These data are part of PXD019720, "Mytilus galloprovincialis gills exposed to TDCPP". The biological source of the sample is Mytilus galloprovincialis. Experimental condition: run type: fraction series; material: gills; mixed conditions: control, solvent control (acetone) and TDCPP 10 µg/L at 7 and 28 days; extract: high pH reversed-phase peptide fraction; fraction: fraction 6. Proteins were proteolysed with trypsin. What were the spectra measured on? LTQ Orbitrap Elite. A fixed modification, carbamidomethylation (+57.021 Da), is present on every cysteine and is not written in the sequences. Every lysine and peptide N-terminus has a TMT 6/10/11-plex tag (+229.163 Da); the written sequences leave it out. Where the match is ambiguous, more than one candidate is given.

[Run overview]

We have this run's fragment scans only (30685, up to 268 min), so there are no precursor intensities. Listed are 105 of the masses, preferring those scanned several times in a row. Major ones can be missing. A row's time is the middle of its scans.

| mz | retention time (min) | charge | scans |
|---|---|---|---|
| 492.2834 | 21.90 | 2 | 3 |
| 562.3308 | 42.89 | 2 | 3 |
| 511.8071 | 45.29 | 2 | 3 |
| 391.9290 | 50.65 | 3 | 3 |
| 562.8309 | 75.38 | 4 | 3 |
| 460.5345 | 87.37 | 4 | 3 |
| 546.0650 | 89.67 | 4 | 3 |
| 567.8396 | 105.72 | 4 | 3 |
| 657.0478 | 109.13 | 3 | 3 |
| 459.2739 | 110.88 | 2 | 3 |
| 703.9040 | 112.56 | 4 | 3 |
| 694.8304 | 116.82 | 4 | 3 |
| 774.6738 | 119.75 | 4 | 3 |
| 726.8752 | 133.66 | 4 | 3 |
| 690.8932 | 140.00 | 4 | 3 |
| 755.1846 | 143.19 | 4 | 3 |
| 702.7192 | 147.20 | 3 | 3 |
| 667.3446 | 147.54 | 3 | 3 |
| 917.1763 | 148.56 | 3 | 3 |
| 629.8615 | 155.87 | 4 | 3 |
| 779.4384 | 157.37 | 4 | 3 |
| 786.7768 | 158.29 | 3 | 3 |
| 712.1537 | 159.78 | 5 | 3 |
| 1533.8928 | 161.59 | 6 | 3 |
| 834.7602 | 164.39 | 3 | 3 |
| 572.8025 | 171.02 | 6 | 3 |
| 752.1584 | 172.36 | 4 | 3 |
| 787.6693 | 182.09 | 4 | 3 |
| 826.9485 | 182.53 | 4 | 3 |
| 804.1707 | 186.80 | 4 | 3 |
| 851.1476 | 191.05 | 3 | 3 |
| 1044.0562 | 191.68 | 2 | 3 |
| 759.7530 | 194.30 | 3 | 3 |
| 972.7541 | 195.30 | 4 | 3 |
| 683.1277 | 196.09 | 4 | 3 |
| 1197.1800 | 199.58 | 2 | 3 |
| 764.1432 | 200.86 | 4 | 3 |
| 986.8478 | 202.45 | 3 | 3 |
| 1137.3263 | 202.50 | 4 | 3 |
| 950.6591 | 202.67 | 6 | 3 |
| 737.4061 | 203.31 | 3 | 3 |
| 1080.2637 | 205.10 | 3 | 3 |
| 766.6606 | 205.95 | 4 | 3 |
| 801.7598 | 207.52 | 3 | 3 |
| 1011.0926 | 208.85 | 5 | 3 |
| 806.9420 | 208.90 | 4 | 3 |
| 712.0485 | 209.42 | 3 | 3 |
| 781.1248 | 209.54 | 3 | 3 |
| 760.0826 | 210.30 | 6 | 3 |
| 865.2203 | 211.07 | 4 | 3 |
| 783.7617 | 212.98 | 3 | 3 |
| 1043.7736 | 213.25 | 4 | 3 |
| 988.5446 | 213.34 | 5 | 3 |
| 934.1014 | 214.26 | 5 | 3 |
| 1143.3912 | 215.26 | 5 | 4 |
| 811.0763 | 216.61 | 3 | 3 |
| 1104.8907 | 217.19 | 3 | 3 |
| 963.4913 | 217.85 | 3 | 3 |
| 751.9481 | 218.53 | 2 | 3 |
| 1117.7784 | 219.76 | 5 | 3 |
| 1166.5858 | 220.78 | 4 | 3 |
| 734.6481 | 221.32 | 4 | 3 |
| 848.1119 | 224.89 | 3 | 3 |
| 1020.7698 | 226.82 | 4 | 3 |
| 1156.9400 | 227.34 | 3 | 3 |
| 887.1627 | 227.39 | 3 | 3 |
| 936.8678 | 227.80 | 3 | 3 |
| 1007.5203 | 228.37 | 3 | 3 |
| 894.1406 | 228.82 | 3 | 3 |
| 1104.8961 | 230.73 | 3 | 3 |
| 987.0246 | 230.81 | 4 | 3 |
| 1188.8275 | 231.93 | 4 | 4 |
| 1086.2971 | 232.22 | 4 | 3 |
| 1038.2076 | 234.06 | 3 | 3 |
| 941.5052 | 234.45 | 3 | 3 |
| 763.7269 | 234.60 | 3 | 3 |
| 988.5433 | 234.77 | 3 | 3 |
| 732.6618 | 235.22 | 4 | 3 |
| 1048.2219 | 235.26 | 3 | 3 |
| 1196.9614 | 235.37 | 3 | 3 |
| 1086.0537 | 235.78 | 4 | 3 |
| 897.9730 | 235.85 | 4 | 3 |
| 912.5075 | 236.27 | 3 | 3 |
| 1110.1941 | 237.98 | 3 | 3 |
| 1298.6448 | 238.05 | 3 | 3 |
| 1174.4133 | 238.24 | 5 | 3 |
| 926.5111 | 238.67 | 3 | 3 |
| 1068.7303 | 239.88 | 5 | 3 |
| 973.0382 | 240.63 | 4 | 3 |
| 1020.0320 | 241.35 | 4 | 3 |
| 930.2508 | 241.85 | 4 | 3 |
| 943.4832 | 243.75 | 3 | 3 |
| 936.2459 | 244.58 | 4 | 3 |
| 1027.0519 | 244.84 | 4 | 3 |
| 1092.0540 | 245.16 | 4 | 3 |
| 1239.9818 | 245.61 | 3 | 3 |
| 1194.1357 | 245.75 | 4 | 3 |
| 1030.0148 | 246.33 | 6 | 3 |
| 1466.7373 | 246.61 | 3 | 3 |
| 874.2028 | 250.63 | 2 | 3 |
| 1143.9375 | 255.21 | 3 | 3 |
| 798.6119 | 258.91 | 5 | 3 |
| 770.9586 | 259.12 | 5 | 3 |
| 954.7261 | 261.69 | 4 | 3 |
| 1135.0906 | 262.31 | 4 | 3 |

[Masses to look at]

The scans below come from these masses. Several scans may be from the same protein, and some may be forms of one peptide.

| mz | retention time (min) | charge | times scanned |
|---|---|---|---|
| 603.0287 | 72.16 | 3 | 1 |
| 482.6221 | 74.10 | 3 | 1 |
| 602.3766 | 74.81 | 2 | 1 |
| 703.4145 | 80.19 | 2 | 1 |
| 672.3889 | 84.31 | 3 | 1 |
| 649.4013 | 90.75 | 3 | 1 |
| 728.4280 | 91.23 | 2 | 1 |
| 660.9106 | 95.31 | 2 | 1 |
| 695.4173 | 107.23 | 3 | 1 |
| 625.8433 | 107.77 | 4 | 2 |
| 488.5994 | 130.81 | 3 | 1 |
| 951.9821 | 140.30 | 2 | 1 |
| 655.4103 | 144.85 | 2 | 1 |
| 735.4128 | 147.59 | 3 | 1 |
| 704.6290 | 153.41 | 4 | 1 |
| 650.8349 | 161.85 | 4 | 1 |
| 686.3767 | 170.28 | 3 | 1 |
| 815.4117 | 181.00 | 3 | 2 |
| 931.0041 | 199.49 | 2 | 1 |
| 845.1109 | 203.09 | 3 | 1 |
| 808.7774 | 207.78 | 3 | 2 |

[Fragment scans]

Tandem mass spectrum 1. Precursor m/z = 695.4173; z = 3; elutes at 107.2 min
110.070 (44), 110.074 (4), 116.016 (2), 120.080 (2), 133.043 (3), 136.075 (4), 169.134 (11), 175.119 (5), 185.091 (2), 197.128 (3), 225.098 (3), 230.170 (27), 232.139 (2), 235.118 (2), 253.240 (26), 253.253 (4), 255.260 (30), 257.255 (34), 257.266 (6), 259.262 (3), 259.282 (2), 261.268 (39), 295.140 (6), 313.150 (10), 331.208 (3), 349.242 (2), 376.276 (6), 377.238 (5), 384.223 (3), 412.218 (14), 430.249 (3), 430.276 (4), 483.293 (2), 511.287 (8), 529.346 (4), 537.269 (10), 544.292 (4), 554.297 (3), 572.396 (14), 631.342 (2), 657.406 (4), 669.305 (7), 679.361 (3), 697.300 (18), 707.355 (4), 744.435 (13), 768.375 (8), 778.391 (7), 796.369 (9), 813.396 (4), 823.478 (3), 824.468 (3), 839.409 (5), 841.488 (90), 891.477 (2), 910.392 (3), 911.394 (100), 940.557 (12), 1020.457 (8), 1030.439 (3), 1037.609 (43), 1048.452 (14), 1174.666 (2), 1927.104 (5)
Interpretation: AENYAITYKPVK (90%)
Protein: Hydrocephalus-inducing protein (MGAL_10B001157, A0A8B6GDL3)
Assigned peaks:
ion	m/z
imm(Y)	136.075
tag ion	230.170
y1	376.276
b2	430.249
b3	544.292
y3	572.396
a4	679.361
b4	707.355
b5	778.391
b6	891.477
Another precursor seems to contribute: FCCVDHPVPSQVVVGR/3 at m/z 695.69, with y1 175.119, y2 232.139, y3 331.208, y4 430.276, y5 529.346, b2 537.269, y6 657.406, b3 697.300, y7 744.435, b4 796.369, y8 841.488, b5 911.394, y9 940.557, y10 1037.609, b6 1048.452, y11 1174.666

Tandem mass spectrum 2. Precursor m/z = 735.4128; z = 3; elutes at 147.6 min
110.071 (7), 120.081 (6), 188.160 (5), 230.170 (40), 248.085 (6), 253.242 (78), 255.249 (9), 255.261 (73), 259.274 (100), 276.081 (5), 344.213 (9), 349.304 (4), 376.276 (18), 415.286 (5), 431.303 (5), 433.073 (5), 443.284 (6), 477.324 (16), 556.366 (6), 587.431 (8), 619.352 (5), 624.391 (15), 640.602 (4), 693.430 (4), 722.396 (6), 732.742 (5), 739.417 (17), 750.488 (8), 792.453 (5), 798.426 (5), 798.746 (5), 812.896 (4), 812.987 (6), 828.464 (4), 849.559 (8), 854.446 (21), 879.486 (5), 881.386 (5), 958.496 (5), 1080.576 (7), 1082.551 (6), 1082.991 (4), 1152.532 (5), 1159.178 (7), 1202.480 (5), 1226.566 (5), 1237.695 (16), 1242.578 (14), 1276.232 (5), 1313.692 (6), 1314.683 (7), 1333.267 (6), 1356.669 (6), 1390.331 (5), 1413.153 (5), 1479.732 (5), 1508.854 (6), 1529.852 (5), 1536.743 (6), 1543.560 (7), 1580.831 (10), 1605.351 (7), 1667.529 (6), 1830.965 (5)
Interpretation: KYVICDLDDFTK (99%)
Protein: EF-hand domain-containing family member C2 (MGAL_10B086786, A0A8B6FB46)
Assigned peaks:
ion	m/z
imm(F)	120.081
tag ion	230.170
y1	376.276
y2	477.324
b1	587.431
b6++	619.352
y3	624.391
y4-NH3	722.396
y4	739.417
b2	750.488
b3	849.559
y5	854.446
y7	1082.551
b6	1237.695
y8	1242.578
b9	1580.831

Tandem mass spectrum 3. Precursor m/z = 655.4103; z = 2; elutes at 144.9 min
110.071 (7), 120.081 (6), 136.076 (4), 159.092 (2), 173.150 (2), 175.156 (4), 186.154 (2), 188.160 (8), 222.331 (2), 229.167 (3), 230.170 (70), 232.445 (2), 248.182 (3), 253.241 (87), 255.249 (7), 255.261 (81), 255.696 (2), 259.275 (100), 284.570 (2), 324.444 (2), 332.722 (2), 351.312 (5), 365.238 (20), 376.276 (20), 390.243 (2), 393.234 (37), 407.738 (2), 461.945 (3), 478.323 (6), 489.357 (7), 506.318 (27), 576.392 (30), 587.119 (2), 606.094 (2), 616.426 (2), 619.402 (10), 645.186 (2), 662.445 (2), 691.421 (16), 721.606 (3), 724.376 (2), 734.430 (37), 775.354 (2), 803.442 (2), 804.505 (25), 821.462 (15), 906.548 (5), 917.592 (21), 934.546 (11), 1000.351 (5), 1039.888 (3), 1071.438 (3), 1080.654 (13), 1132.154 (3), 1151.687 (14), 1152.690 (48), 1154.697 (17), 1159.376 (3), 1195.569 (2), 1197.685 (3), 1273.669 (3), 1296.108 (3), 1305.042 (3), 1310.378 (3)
Interpretation: YILDSLK (99%)
Protein: EF-hand domain-containing family member C2 (MGAL_10B086786, A0A8B6FB46)
Assigned peaks:
ion	m/z
imm(Y)	136.076
tag ion	230.170
a1	365.238
y1	376.276
b1	393.234
a2	478.323
y2	489.357
b2	506.318
y3	576.392
b3	619.402
y4	691.421
b4	734.430
y5	804.505
b5	821.462
a6	906.548
y6	917.592
b6	934.546

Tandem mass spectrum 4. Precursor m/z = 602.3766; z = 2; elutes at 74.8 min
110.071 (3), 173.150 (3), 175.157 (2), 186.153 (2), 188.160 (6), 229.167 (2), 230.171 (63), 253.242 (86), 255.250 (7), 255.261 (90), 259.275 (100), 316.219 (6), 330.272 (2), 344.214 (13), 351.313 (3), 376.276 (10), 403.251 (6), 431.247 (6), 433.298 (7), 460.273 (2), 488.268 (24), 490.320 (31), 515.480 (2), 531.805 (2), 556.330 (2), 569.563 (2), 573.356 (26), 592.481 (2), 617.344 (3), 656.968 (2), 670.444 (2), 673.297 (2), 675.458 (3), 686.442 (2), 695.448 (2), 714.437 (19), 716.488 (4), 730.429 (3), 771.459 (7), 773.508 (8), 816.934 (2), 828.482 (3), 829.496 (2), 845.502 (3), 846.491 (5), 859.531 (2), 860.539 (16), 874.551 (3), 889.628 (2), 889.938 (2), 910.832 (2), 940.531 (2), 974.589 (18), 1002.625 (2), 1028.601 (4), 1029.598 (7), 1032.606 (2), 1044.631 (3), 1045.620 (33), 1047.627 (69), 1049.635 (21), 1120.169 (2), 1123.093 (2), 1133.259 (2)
Interpretation: NSGIIGGK (95%)
Protein: EF-hand domain-containing family member C2 (MGAL_10B086786, A0A8B6FB46)
Assigned peaks:
ion	m/z
tag ion	230.171
a1	316.219
b1	344.214
y1	376.276
a2	403.251
b2	431.247
y2	433.298
a3	460.273
b3	488.268
y3	490.320
a5	686.442
b5	714.437
y5	716.488
b6	771.459
y6	773.508
b7	828.482
y7	860.539

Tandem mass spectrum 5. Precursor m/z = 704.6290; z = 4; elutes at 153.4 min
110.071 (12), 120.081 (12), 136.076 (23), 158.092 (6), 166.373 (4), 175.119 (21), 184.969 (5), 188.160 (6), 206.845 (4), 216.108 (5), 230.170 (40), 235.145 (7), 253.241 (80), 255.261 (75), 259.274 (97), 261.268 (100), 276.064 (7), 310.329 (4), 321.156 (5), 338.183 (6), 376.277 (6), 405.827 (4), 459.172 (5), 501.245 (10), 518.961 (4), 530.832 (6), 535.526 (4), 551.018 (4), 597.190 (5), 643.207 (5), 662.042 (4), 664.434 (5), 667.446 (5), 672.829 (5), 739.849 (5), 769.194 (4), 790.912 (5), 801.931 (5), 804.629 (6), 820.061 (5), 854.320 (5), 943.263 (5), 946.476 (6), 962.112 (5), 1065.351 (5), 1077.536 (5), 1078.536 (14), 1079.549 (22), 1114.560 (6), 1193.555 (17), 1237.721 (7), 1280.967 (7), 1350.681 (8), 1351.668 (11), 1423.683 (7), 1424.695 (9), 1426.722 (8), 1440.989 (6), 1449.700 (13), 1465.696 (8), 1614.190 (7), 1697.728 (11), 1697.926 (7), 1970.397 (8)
Against scan 2, this peptide measures about 611.27 Da heavier. Shared peaks include that scan's b6. Shifted by that mass: that scan's y4 to 1350.681 (y8 here), y5 to 1465.696 (y9 here).
Interpretation: KYVICDLDDFTKEYYR (90%)
Protein: EF-hand domain-containing family member C2 (MGAL_10B086786, A0A8B6FB46)
Assigned peaks:
ion	m/z
imm(F)	120.081
imm(Y)	136.076
y1-NH3	158.092
y1	175.119
tag ion	230.170
y2-NH3	321.156
y2	338.183
y3	501.245
b9++	790.912
b6	1237.721
y8	1350.681
y9	1465.696

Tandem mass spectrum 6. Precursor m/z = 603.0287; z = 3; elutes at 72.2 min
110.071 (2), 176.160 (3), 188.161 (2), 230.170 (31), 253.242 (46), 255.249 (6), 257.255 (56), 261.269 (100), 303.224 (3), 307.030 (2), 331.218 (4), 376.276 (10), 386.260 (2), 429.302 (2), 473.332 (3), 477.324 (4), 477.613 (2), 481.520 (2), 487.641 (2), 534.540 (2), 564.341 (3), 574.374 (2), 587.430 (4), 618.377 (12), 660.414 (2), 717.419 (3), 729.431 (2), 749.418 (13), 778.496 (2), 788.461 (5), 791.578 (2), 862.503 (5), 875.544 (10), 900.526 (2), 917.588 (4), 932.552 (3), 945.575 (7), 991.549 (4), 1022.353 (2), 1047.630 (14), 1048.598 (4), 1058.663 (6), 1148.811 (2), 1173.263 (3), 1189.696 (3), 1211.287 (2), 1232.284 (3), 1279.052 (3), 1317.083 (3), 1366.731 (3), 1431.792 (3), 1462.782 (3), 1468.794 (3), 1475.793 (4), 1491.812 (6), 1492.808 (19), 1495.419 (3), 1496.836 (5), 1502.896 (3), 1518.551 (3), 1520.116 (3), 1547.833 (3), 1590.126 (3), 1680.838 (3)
Interpretation: KTQELMNQK (90%)
Protein: TLDc domain-containing protein (MGAL_10B090142, A0A8B6D4H3)
Assigned peaks:
ion	m/z
tag ion	230.170
y1	376.276
b1	587.430
y3	618.377
y4	749.418
y5	862.503
a4	917.588
b4	945.575
y6	991.549
b5	1058.663
b6	1189.696
b8	1431.792

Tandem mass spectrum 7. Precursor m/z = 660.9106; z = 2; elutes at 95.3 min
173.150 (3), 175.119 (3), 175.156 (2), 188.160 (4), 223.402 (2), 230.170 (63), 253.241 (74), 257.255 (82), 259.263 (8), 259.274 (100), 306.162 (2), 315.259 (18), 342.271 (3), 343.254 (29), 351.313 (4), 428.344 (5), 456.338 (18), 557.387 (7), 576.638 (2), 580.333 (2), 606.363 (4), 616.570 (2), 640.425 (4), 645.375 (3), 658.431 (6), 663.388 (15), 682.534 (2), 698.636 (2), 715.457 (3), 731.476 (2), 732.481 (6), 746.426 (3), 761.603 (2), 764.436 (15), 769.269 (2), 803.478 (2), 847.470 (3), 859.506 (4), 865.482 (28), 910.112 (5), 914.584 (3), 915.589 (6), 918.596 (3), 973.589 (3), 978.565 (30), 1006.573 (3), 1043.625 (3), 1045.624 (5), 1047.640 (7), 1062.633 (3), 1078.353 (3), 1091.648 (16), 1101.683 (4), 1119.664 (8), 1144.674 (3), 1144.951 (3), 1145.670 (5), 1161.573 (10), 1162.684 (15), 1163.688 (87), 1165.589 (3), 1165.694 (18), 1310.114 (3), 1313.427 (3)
Interpretation: LLTTGKET (99%)
Protein: Vacuolar protein sorting-associated protein VTA1 (MGAL_10B087172, A0A8B6E371)
Assigned peaks:
ion	m/z
tag ion	230.170
a1	315.259
b1	343.254
a2	428.344
b2	456.338
b3	557.387
y3	606.363
b4-H2O	640.425
y4-H2O	645.375
b4	658.431
y4	663.388
b5	715.457
y5-H2O	746.426
y5	764.436
y6-H2O	847.470
y6	865.482
y7	978.565

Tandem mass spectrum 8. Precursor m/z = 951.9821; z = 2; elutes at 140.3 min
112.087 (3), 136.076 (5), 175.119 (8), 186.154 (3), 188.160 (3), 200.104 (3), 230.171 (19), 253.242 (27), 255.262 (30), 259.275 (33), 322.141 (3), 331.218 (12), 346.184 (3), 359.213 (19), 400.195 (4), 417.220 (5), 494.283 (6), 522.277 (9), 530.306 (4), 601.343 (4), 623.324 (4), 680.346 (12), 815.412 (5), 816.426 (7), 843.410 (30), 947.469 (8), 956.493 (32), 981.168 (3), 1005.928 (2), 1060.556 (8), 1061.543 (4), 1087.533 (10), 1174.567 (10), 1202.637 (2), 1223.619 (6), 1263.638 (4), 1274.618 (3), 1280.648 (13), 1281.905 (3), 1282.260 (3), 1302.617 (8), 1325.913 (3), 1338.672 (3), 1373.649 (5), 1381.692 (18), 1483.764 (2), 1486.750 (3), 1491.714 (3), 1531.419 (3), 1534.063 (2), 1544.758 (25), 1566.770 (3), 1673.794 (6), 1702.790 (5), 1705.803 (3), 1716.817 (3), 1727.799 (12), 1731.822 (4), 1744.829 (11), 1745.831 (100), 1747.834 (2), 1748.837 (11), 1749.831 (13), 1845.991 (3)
Interpretation: EYTGYLMSQAIAGNR (99%)
Protein: a variant or close relative of Short-chain collagen C4-like (MGAL_10B013661, A0A8B6FC70)
Assigned peaks:
ion	m/z
imm(R-NH3)	112.087
imm(Y)	136.076
y1	175.119
int(QA)	200.104
tag ion	230.171
int(YTG)	322.141
a1	331.218
y3	346.184
b1	359.213
y4-NH3	400.195
y4	417.220
a2	494.283
b2	522.277
y5	530.306
y6	601.343
b3	623.324
b4	680.346
a5	815.412
y8	816.426
b5	843.410
y9	947.469
b6	956.493
y10	1060.556
b7	1087.533
b8	1174.567
y11	1223.619
y12	1280.648
b9	1302.617
b10	1373.649
y13	1381.692
b11	1486.750
y14	1544.758

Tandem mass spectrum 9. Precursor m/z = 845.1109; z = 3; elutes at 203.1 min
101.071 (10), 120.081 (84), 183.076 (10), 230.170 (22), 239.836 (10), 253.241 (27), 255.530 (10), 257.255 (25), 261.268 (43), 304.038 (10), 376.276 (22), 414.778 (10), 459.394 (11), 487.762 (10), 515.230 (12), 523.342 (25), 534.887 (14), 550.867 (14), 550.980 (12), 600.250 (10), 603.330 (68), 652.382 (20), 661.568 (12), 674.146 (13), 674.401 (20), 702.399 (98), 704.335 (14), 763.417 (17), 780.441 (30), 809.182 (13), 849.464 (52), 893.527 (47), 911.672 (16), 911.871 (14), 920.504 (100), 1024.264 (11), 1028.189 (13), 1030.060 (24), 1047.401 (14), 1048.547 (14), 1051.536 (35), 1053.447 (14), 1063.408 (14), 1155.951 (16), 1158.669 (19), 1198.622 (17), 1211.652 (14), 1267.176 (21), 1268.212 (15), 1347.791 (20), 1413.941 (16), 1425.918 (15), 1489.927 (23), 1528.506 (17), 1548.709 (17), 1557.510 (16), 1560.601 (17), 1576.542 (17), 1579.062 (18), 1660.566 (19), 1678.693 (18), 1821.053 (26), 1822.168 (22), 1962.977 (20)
Interpretation: ATSNVFAMFDQAQIQEFK (99%)
Protein: Myosin regulatory light chain 12 (MGAL_10B075508, A0A8B6H870)
Assigned peaks:
ion	m/z
imm(Q)	101.071
imm(F)	120.081
tag ion	230.170
y1	376.276
y2	523.342
b4	603.330
y3	652.382
a5	674.401
b5	702.399
y4-NH3	763.417
y4	780.441
b6	849.464
y5	893.527
b7	920.504
b8	1051.536
b9	1198.622

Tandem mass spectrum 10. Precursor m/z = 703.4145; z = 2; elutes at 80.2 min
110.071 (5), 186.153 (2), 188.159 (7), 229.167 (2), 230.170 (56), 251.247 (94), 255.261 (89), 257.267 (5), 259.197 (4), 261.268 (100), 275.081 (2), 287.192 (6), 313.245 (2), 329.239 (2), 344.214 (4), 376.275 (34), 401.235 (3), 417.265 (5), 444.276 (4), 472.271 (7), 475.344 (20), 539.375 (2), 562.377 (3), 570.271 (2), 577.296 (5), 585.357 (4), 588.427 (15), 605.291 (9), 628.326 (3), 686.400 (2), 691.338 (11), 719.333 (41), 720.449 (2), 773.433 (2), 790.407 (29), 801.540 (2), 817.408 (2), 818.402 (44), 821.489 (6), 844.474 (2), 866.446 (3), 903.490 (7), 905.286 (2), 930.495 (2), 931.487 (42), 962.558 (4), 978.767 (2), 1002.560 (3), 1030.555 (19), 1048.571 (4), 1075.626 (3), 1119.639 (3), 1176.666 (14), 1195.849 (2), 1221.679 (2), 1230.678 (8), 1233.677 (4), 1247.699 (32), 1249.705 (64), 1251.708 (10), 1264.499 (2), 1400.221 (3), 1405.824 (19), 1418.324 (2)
Interpretation: GGTCNVIVK (99%)
Protein: Hydrocephalus-inducing protein (MGAL_10B001157, A0A8B6GDL3)
Assigned peaks:
ion	m/z
tag ion	230.170
a1	259.197
b1	287.192
b2	344.214
y1	376.275
a3	417.265
y2	475.344
a4	577.296
y3	588.427
b4	605.291
a5	691.338
b5	719.333
a6	790.407
y5	801.540
b6	818.402
a7	903.490
b7	931.487
a8	1002.560
b8	1030.555
y8	1119.639
parent	1405.824

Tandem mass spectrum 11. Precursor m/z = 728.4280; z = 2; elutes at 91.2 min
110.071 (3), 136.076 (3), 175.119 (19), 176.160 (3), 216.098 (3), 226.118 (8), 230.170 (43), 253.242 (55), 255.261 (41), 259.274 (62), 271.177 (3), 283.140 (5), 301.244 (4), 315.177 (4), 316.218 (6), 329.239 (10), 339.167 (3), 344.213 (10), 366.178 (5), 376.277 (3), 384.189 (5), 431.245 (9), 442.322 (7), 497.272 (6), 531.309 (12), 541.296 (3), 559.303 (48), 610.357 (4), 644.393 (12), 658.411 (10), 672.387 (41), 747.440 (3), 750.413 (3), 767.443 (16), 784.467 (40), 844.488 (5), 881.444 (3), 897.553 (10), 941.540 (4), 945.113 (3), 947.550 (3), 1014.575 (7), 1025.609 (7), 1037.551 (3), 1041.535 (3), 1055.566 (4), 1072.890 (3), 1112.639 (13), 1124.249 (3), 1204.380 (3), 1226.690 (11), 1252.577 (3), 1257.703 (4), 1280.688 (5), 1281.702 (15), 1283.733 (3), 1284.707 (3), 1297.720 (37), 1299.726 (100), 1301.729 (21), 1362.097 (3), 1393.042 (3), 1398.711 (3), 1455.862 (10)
Interpretation: NSQIPQGTLIR (99%)
Protein: EF-hand domain-containing family member C2 (MGAL_10B086786, A0A8B6FB46)
Assigned peaks:
ion	m/z
y1	175.119
tag ion	230.170
y2-NH3	271.177
int(PQG)	283.140
a1	316.218
b1	344.213
int(PQGT)	384.189
b2	431.245
int(PQGTL)	497.272
a3	531.309
b3-H2O	541.296
b3	559.303
int(PQGTLI)	610.357
a4	644.393
b4	672.387
y7-NH3	767.443
y7	784.467
y8	897.553
y9	1025.609
b8-H2O	1037.551
b8	1055.566
y10	1112.639

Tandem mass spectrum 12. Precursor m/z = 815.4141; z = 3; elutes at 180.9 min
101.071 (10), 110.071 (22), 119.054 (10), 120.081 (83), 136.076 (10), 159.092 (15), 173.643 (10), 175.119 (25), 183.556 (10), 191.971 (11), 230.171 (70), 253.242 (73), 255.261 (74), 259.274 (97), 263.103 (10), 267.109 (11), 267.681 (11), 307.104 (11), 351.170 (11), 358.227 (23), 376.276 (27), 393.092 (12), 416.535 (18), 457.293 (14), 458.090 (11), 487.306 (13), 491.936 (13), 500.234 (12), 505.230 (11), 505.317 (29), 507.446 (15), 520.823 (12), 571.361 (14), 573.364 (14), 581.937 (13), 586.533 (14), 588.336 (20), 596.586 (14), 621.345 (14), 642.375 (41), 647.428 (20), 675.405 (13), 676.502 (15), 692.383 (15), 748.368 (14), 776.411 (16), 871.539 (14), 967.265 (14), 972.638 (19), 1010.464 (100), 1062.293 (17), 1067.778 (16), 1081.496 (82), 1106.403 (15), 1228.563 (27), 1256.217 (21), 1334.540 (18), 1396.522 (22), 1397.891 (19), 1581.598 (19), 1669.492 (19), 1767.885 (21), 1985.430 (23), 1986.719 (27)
Interpretation: QVMCFDAFFQEAVHEK (90%)
Protein: EF-hand domain-containing family member C2 (MGAL_10B086786, A0A8B6FB46)
Assigned peaks:
ion	m/z
imm(Q)	101.071
imm(H)	110.071
imm(F)	120.081
tag ion	230.171
b1	358.227
y1	376.276
b2	457.293
y2-H2O	487.306
y2	505.317
b3	588.336
y3	642.375
b4	748.368
b6	1010.464
b7	1081.496
b8	1228.563

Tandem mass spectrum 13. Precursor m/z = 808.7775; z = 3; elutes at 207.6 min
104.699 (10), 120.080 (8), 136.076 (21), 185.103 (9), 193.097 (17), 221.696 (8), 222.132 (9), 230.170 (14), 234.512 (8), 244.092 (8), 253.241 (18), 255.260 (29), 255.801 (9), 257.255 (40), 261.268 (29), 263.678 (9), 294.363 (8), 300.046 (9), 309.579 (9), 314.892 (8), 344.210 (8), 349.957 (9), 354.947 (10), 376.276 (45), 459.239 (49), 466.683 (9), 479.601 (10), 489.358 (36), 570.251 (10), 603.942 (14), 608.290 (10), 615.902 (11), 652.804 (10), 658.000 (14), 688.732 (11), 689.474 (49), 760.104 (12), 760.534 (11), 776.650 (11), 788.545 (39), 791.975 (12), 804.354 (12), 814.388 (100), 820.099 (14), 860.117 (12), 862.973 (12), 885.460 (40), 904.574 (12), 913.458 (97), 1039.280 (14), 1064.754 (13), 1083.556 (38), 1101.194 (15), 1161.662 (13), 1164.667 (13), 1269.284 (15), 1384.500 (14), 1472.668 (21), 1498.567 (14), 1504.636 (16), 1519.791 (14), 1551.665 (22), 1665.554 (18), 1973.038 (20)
Interpretation: NDPGGSGVLGYDQFVSLLK (99%)
Protein: a variant or close relative of EF-hand domain-containing family member C2 (MGAL_10B086786, A0A8B6FB46)
Assigned peaks:
ion	m/z
imm(F)	120.080
imm(Y)	136.076
tag ion	230.170
int(DQ)	244.092
b1	344.210
y1	376.276
b2	459.239
y2	489.358
y4	689.474
y5	788.545
b7	814.388
a8	885.460
b8	913.458
b10	1083.556
y8-NH3	1161.662
b13-NH3	1472.668

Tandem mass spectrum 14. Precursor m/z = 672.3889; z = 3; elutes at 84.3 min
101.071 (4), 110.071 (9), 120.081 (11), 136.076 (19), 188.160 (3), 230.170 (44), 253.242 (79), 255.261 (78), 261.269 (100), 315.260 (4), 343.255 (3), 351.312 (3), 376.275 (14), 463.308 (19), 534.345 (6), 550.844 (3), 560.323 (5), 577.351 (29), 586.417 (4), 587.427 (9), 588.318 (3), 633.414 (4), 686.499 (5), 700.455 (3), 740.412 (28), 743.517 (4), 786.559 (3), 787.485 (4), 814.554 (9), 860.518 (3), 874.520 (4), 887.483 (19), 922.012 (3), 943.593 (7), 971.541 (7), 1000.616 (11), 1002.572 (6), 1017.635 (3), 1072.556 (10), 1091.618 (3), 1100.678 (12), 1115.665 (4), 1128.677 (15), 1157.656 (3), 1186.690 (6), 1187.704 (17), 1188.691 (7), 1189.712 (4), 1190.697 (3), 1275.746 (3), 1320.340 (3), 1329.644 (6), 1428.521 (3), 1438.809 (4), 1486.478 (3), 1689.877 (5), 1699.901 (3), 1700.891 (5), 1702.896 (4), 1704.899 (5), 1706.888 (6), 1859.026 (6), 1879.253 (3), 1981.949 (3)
Interpretation: KVGAEGQFYNSK (99%)
Protein: CD2 antigen cytoplasmic tail-binding protein 2 (MGAL_10B016809, A0A8B6HNC4)
Assigned peaks:
ion	m/z
imm(Q)	101.071
imm(F)	120.081
imm(Y)	136.076
tag ion	230.170
y1	376.275
y2	463.308
y3-NH3	560.323
y3	577.351
b1	587.427
b2	686.499
y4	740.412
b3	743.517
a4	786.559
b4	814.554
y5	887.483
b5	943.593
b6	1000.616
y7	1072.556
a7	1100.678
b7	1128.677
b8	1275.746
b9	1438.809

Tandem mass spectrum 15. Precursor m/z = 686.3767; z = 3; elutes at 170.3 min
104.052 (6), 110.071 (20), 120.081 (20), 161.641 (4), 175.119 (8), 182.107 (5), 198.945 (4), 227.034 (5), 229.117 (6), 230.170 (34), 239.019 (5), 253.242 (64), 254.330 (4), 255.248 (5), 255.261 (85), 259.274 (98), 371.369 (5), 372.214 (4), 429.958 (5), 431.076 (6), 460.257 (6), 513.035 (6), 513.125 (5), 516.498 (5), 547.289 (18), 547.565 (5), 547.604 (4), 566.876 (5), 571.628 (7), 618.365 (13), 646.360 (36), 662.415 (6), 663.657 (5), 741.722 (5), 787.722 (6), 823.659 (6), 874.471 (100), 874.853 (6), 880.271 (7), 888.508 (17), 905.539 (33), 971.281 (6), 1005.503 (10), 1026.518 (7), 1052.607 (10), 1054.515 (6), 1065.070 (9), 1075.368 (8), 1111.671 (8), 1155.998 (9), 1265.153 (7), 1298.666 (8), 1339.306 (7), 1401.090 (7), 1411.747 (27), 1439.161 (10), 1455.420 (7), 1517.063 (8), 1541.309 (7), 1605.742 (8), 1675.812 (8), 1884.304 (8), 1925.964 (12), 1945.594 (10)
Interpretation: TESVLDMFPEFKR (99%)
Protein: Short-chain collagen C4-like (MGAL_10B013661, A0A8B6FC70)
Assigned peaks:
ion	m/z
imm(M)	104.052
imm(F)	120.081
y1	175.119
tag ion	230.170
b2	460.257
b3	547.289
a4	618.365
b4	646.360
y3-NH3	662.415
b6	874.471
y5-NH3	888.508
y5	905.539
b7	1005.503
y6	1052.607
y8	1298.666
y9	1411.747

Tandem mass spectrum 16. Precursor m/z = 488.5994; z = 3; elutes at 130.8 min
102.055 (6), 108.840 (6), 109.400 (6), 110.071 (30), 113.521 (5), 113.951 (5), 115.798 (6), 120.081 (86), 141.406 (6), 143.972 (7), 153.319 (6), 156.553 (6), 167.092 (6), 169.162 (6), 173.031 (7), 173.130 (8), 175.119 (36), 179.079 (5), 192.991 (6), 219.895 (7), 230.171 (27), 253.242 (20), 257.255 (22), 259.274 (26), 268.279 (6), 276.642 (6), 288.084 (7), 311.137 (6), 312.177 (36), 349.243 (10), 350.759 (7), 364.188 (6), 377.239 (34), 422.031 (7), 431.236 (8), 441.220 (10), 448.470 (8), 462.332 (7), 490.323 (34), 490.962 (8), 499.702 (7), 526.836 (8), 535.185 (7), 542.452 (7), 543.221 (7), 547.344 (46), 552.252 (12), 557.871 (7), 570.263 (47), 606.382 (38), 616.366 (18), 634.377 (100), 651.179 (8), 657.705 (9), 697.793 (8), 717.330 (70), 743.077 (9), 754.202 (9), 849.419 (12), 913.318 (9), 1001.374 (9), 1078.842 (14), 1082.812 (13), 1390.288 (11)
Interpretation: FIGSIFEEHR (99%)
Protein: Hydrocephalus-inducing protein (MGAL_10B001157, A0A8B6GDL3)
Assigned peaks:
ion	m/z
imm(E)	102.055
imm(H)	110.071
imm(F)	120.081
y1	175.119
tag ion	230.171
y2	312.177
a1	349.243
b1	377.239
y3	441.220
a2	462.332
b2	490.323
int(FEEH)	543.221
b3	547.344
y4-H2O	552.252
y4	570.263
a4	606.382
b4-H2O	616.366
b4	634.377
y5	717.330

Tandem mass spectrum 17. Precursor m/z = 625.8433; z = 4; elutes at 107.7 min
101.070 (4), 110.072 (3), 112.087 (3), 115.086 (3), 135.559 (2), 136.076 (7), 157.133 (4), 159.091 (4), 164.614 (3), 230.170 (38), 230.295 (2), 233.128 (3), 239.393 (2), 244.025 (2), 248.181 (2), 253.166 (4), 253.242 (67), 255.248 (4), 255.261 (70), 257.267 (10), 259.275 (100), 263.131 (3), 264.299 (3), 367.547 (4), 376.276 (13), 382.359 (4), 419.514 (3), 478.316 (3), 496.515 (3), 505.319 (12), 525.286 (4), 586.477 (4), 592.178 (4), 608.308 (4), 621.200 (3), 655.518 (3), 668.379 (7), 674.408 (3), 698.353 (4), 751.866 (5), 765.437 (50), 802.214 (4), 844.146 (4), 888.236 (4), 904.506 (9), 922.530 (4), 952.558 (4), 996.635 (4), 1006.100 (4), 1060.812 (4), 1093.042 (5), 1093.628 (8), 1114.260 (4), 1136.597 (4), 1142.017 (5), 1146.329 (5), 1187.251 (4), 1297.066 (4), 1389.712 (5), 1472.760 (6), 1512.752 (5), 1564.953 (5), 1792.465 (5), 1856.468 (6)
Interpretation: KSMDESMQALRPYEK (99%)
Protein: EF-hand domain-containing family member C2 (MGAL_10B086786, A0A8B6FB46)
Assigned peaks:
ion	m/z
imm(Q)	101.070
imm(R-NH3)	112.087
imm(Y)	136.076
tag ion	230.170
y2++	253.166
y1	376.276
y2	505.319
b5++	525.286
y3	668.379
b8++	698.353
y4	765.437
y5-NH3	904.506
b6	1136.597

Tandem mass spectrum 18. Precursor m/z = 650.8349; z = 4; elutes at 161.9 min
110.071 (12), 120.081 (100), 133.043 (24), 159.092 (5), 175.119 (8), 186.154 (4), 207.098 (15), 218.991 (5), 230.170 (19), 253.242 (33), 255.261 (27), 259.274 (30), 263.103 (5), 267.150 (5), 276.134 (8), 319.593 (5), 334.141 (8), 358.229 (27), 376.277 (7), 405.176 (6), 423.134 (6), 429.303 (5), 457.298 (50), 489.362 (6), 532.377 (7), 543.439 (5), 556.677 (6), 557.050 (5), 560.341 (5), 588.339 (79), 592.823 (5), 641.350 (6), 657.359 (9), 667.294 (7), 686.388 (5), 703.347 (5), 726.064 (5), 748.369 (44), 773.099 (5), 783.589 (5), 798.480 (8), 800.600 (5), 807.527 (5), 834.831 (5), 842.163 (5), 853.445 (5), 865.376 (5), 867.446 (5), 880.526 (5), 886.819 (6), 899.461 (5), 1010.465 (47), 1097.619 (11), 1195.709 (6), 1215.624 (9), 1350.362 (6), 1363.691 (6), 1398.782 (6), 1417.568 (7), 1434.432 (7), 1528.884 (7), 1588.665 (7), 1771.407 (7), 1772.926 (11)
Against scan 12, the neutral mass is about 156.09 Da heavier. Shared peaks include that scan's b1, b2, b3, b4 and b6. Moved by the same mass: that scan's y1 to 532.377 (y2 here), y3 to 798.480 (y4 here).
Interpretation: QVMCFDAFFQEAVHEKR (99%)
Protein: EF-hand domain-containing family member C2 (MGAL_10B086786, A0A8B6FB46)
Assigned peaks:
ion	m/z
imm(H)	110.071
imm(F)	120.081
imm(C(cam))	133.043
y1	175.119
tag ion	230.170
int(FD)	263.103
int(FQ)	276.134
int(FDA)	334.141
b1	358.229
int(FQE)	405.176
int(CFD)	423.134
a2	429.303
b2	457.298
y2	532.377
a3	560.341
b3	588.339
b4	748.369
y4	798.480
y12++	853.445
parent+++	867.446
y5-NH3	880.526
b6	1010.465
y7	1097.619

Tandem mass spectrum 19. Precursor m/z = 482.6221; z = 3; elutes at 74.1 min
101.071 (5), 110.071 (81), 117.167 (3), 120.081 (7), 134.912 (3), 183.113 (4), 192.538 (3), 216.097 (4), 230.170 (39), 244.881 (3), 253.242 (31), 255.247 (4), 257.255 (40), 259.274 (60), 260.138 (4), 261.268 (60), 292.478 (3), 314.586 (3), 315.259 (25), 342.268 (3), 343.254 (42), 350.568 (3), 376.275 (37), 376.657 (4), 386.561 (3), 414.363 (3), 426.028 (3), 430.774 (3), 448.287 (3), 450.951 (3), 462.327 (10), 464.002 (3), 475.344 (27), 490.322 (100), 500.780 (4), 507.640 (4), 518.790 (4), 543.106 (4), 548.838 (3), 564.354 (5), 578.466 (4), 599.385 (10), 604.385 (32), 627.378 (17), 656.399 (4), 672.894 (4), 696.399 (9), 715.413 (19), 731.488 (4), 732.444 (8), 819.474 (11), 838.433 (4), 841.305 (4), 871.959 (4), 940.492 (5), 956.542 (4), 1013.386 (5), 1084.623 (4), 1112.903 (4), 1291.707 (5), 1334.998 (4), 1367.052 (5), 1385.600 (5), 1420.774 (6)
Interpretation: IFHSQEVK (99%)
Protein: TLDc domain-containing protein (MGAL_10B090142, A0A8B6D4H3)
Assigned peaks:
ion	m/z
imm(Q)	101.071
imm(H)	110.071
imm(F)	120.081
int(SQ)	216.097
tag ion	230.170
a1	315.259
b1	343.254
y1	376.275
a2	462.327
y2	475.344
b2	490.322
a3	599.385
y3	604.385
b3	627.378
b4-H2O	696.399
y4-NH3	715.413
y4	732.444
y5	819.474
y6	956.542

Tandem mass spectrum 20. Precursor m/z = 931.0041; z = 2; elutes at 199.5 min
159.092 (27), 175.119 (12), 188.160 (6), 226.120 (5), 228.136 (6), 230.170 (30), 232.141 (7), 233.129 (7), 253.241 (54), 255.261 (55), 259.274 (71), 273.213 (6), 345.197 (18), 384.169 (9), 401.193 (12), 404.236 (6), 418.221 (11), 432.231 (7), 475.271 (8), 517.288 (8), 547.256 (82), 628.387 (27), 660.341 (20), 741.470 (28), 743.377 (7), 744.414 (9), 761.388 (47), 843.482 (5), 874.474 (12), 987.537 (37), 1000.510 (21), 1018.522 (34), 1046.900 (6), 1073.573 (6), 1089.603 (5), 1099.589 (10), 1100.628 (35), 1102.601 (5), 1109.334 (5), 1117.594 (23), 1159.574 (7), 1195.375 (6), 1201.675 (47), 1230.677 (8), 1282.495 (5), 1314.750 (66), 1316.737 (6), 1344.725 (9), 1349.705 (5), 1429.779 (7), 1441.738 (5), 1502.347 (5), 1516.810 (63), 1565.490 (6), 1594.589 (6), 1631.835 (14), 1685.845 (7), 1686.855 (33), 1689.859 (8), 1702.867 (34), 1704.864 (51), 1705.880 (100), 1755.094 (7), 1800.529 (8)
Interpretation: DSDLTLGSVLNVWGR (99%)
Protein: EF-hand domain-containing family member C2 (MGAL_10B086786, A0A8B6FB46)
Assigned peaks:
ion	m/z
imm(W)	159.092
y1	175.119
int(LN)	228.136
tag ion	230.170
y2	232.141
b1	345.197
y3-NH3	401.193
a2	404.236
y3	418.221
b2	432.231
y4	517.288
b3	547.256
b4	660.341
b5-H2O	743.377
y6	744.414
b5	761.388
y7	843.482
b6	874.474
y9	987.537
b8-H2O	1000.510
b8	1018.522
a9	1089.603
b9-H2O	1099.589
y10	1100.628
b9	1117.594
y11	1201.675
b10	1230.677
y12	1314.750
b11	1344.725
y13	1429.779
y14	1516.810

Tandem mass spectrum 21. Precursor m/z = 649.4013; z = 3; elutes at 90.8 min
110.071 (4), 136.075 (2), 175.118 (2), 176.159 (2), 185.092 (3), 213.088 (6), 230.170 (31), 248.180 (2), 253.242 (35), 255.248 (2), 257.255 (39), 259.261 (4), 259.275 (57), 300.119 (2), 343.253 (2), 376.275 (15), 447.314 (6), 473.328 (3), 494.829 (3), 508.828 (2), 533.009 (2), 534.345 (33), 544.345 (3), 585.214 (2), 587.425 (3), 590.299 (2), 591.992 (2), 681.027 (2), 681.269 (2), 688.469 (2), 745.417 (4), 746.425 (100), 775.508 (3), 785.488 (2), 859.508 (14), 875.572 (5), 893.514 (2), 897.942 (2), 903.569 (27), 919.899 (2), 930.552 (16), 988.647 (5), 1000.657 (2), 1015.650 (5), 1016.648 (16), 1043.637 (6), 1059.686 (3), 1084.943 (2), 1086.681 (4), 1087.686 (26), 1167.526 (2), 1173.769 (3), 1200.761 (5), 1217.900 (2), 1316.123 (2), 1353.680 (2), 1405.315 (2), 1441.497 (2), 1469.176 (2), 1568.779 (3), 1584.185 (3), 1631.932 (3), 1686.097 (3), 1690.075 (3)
Interpretation: KTSQIAIPDSAK (99%)
Protein: Caspase 7 (MGAL_10B076107, A0A8B6EQN3)
Assigned peaks:
ion	m/z
int(PD-CO)	185.092
int(PD)	213.088
tag ion	230.170
int(PDS)	300.119
y1	376.275
y2	447.314
b5++	508.828
y3	534.345
b6++	544.345
b1	587.425
b2	688.469
y5	746.425
b3	775.508
y6	859.508
a4	875.572
b4	903.569
y7	930.552
b5	1016.648
y8	1043.637
a6	1059.686
b6	1087.686
b7	1200.761

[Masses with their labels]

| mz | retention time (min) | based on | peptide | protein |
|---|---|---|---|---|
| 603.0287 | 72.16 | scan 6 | KTQELMNQK | TLDc domain-containing protein (A0A8B6D4H3) |
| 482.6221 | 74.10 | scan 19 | IFHSQEVK | TLDc domain-containing protein (A0A8B6D4H3) |
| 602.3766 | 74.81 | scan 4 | NSGIIGGK | EF-hand domain-containing family member C2 (A0A8B6FB46) |
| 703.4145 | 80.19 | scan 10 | GGTCNVIVK | Hydrocephalus-inducing protein (A0A8B6GDL3) |
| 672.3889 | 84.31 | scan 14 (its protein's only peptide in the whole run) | KVGAEGQFYNSK | CD2 antigen cytoplasmic tail-binding protein 2 (A0A8B6HNC4) (rests on one peptide) |
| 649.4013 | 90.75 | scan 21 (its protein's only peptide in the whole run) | KTSQIAIPDSAK | Caspase 7 (A0A8B6EQN3) (rests on one peptide) |
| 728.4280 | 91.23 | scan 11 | NSQIPQGTLIR | EF-hand domain-containing family member C2 (A0A8B6FB46) |
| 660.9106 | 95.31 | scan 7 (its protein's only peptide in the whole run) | LLTTGKET | Vacuolar protein sorting-associated protein VTA1 (A0A8B6E371) (rests on one peptide) |
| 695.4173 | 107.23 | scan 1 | AENYAITYKPVK | Hydrocephalus-inducing protein (A0A8B6GDL3) |
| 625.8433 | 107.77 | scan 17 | KSMDESMQALRPYEK | EF-hand domain-containing family member C2 (A0A8B6FB46) |
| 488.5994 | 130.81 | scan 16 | FIGSIFEEHR | Hydrocephalus-inducing protein (A0A8B6GDL3) |
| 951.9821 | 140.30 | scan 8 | EYTGYLMSQAIAGNR | a variant or close relative of Short-chain collagen C4-like (A0A8B6FC70) |
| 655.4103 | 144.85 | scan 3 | YILDSLK | EF-hand domain-containing family member C2 (A0A8B6FB46) |
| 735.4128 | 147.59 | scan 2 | KYVICDLDDFTK | EF-hand domain-containing family member C2 (A0A8B6FB46) |
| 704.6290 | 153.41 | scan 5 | KYVICDLDDFTKEYYR | EF-hand domain-containing family member C2 (A0A8B6FB46) |
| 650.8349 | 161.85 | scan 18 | QVMCFDAFFQEAVHEKR | EF-hand domain-containing family member C2 (A0A8B6FB46) |
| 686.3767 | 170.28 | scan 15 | TESVLDMFPEFKR | Short-chain collagen C4-like (A0A8B6FC70) |
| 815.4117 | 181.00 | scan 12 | QVMCFDAFFQEAVHEK | EF-hand domain-containing family member C2 (A0A8B6FB46) |
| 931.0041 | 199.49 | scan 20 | DSDLTLGSVLNVWGR | EF-hand domain-containing family member C2 (A0A8B6FB46) |
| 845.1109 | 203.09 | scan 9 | ATSNVFAMFDQAQIQEFK | Myosin regulatory light chain 12 (A0A8B6H870) |
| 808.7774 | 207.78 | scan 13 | NDPGGSGVLGYDQFVSLLK | a variant or close relative of EF-hand domain-containing family member C2 (A0A8B6FB46) |

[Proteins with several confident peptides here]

- Scans 1, 10 and 16: 3 peptides of Hydrocephalus-inducing protein (MGAL_10B001157, A0A8B6GDL3). These scans cover residues 523-532, 1664-1672 and 1869-1880 of its 2305 residues.
- Scans 2, 3, 4, 5, 11, 12, 13, 17, 18 and 20: 10 peptides of EF-hand domain-containing family member C2 (MGAL_10B086786, A0A8B6FB46) or of its close relatives.
- Scans 6 and 19: 2 peptides of TLDc domain-containing protein (MGAL_10B090142, A0A8B6D4H3). These scans cover residues 369-377 and 402-409 of its 484 residues.
- Scans 8 and 15: 2 peptides of Short-chain collagen C4-like (MGAL_10B013661, A0A8B6FC70) or of its close relatives.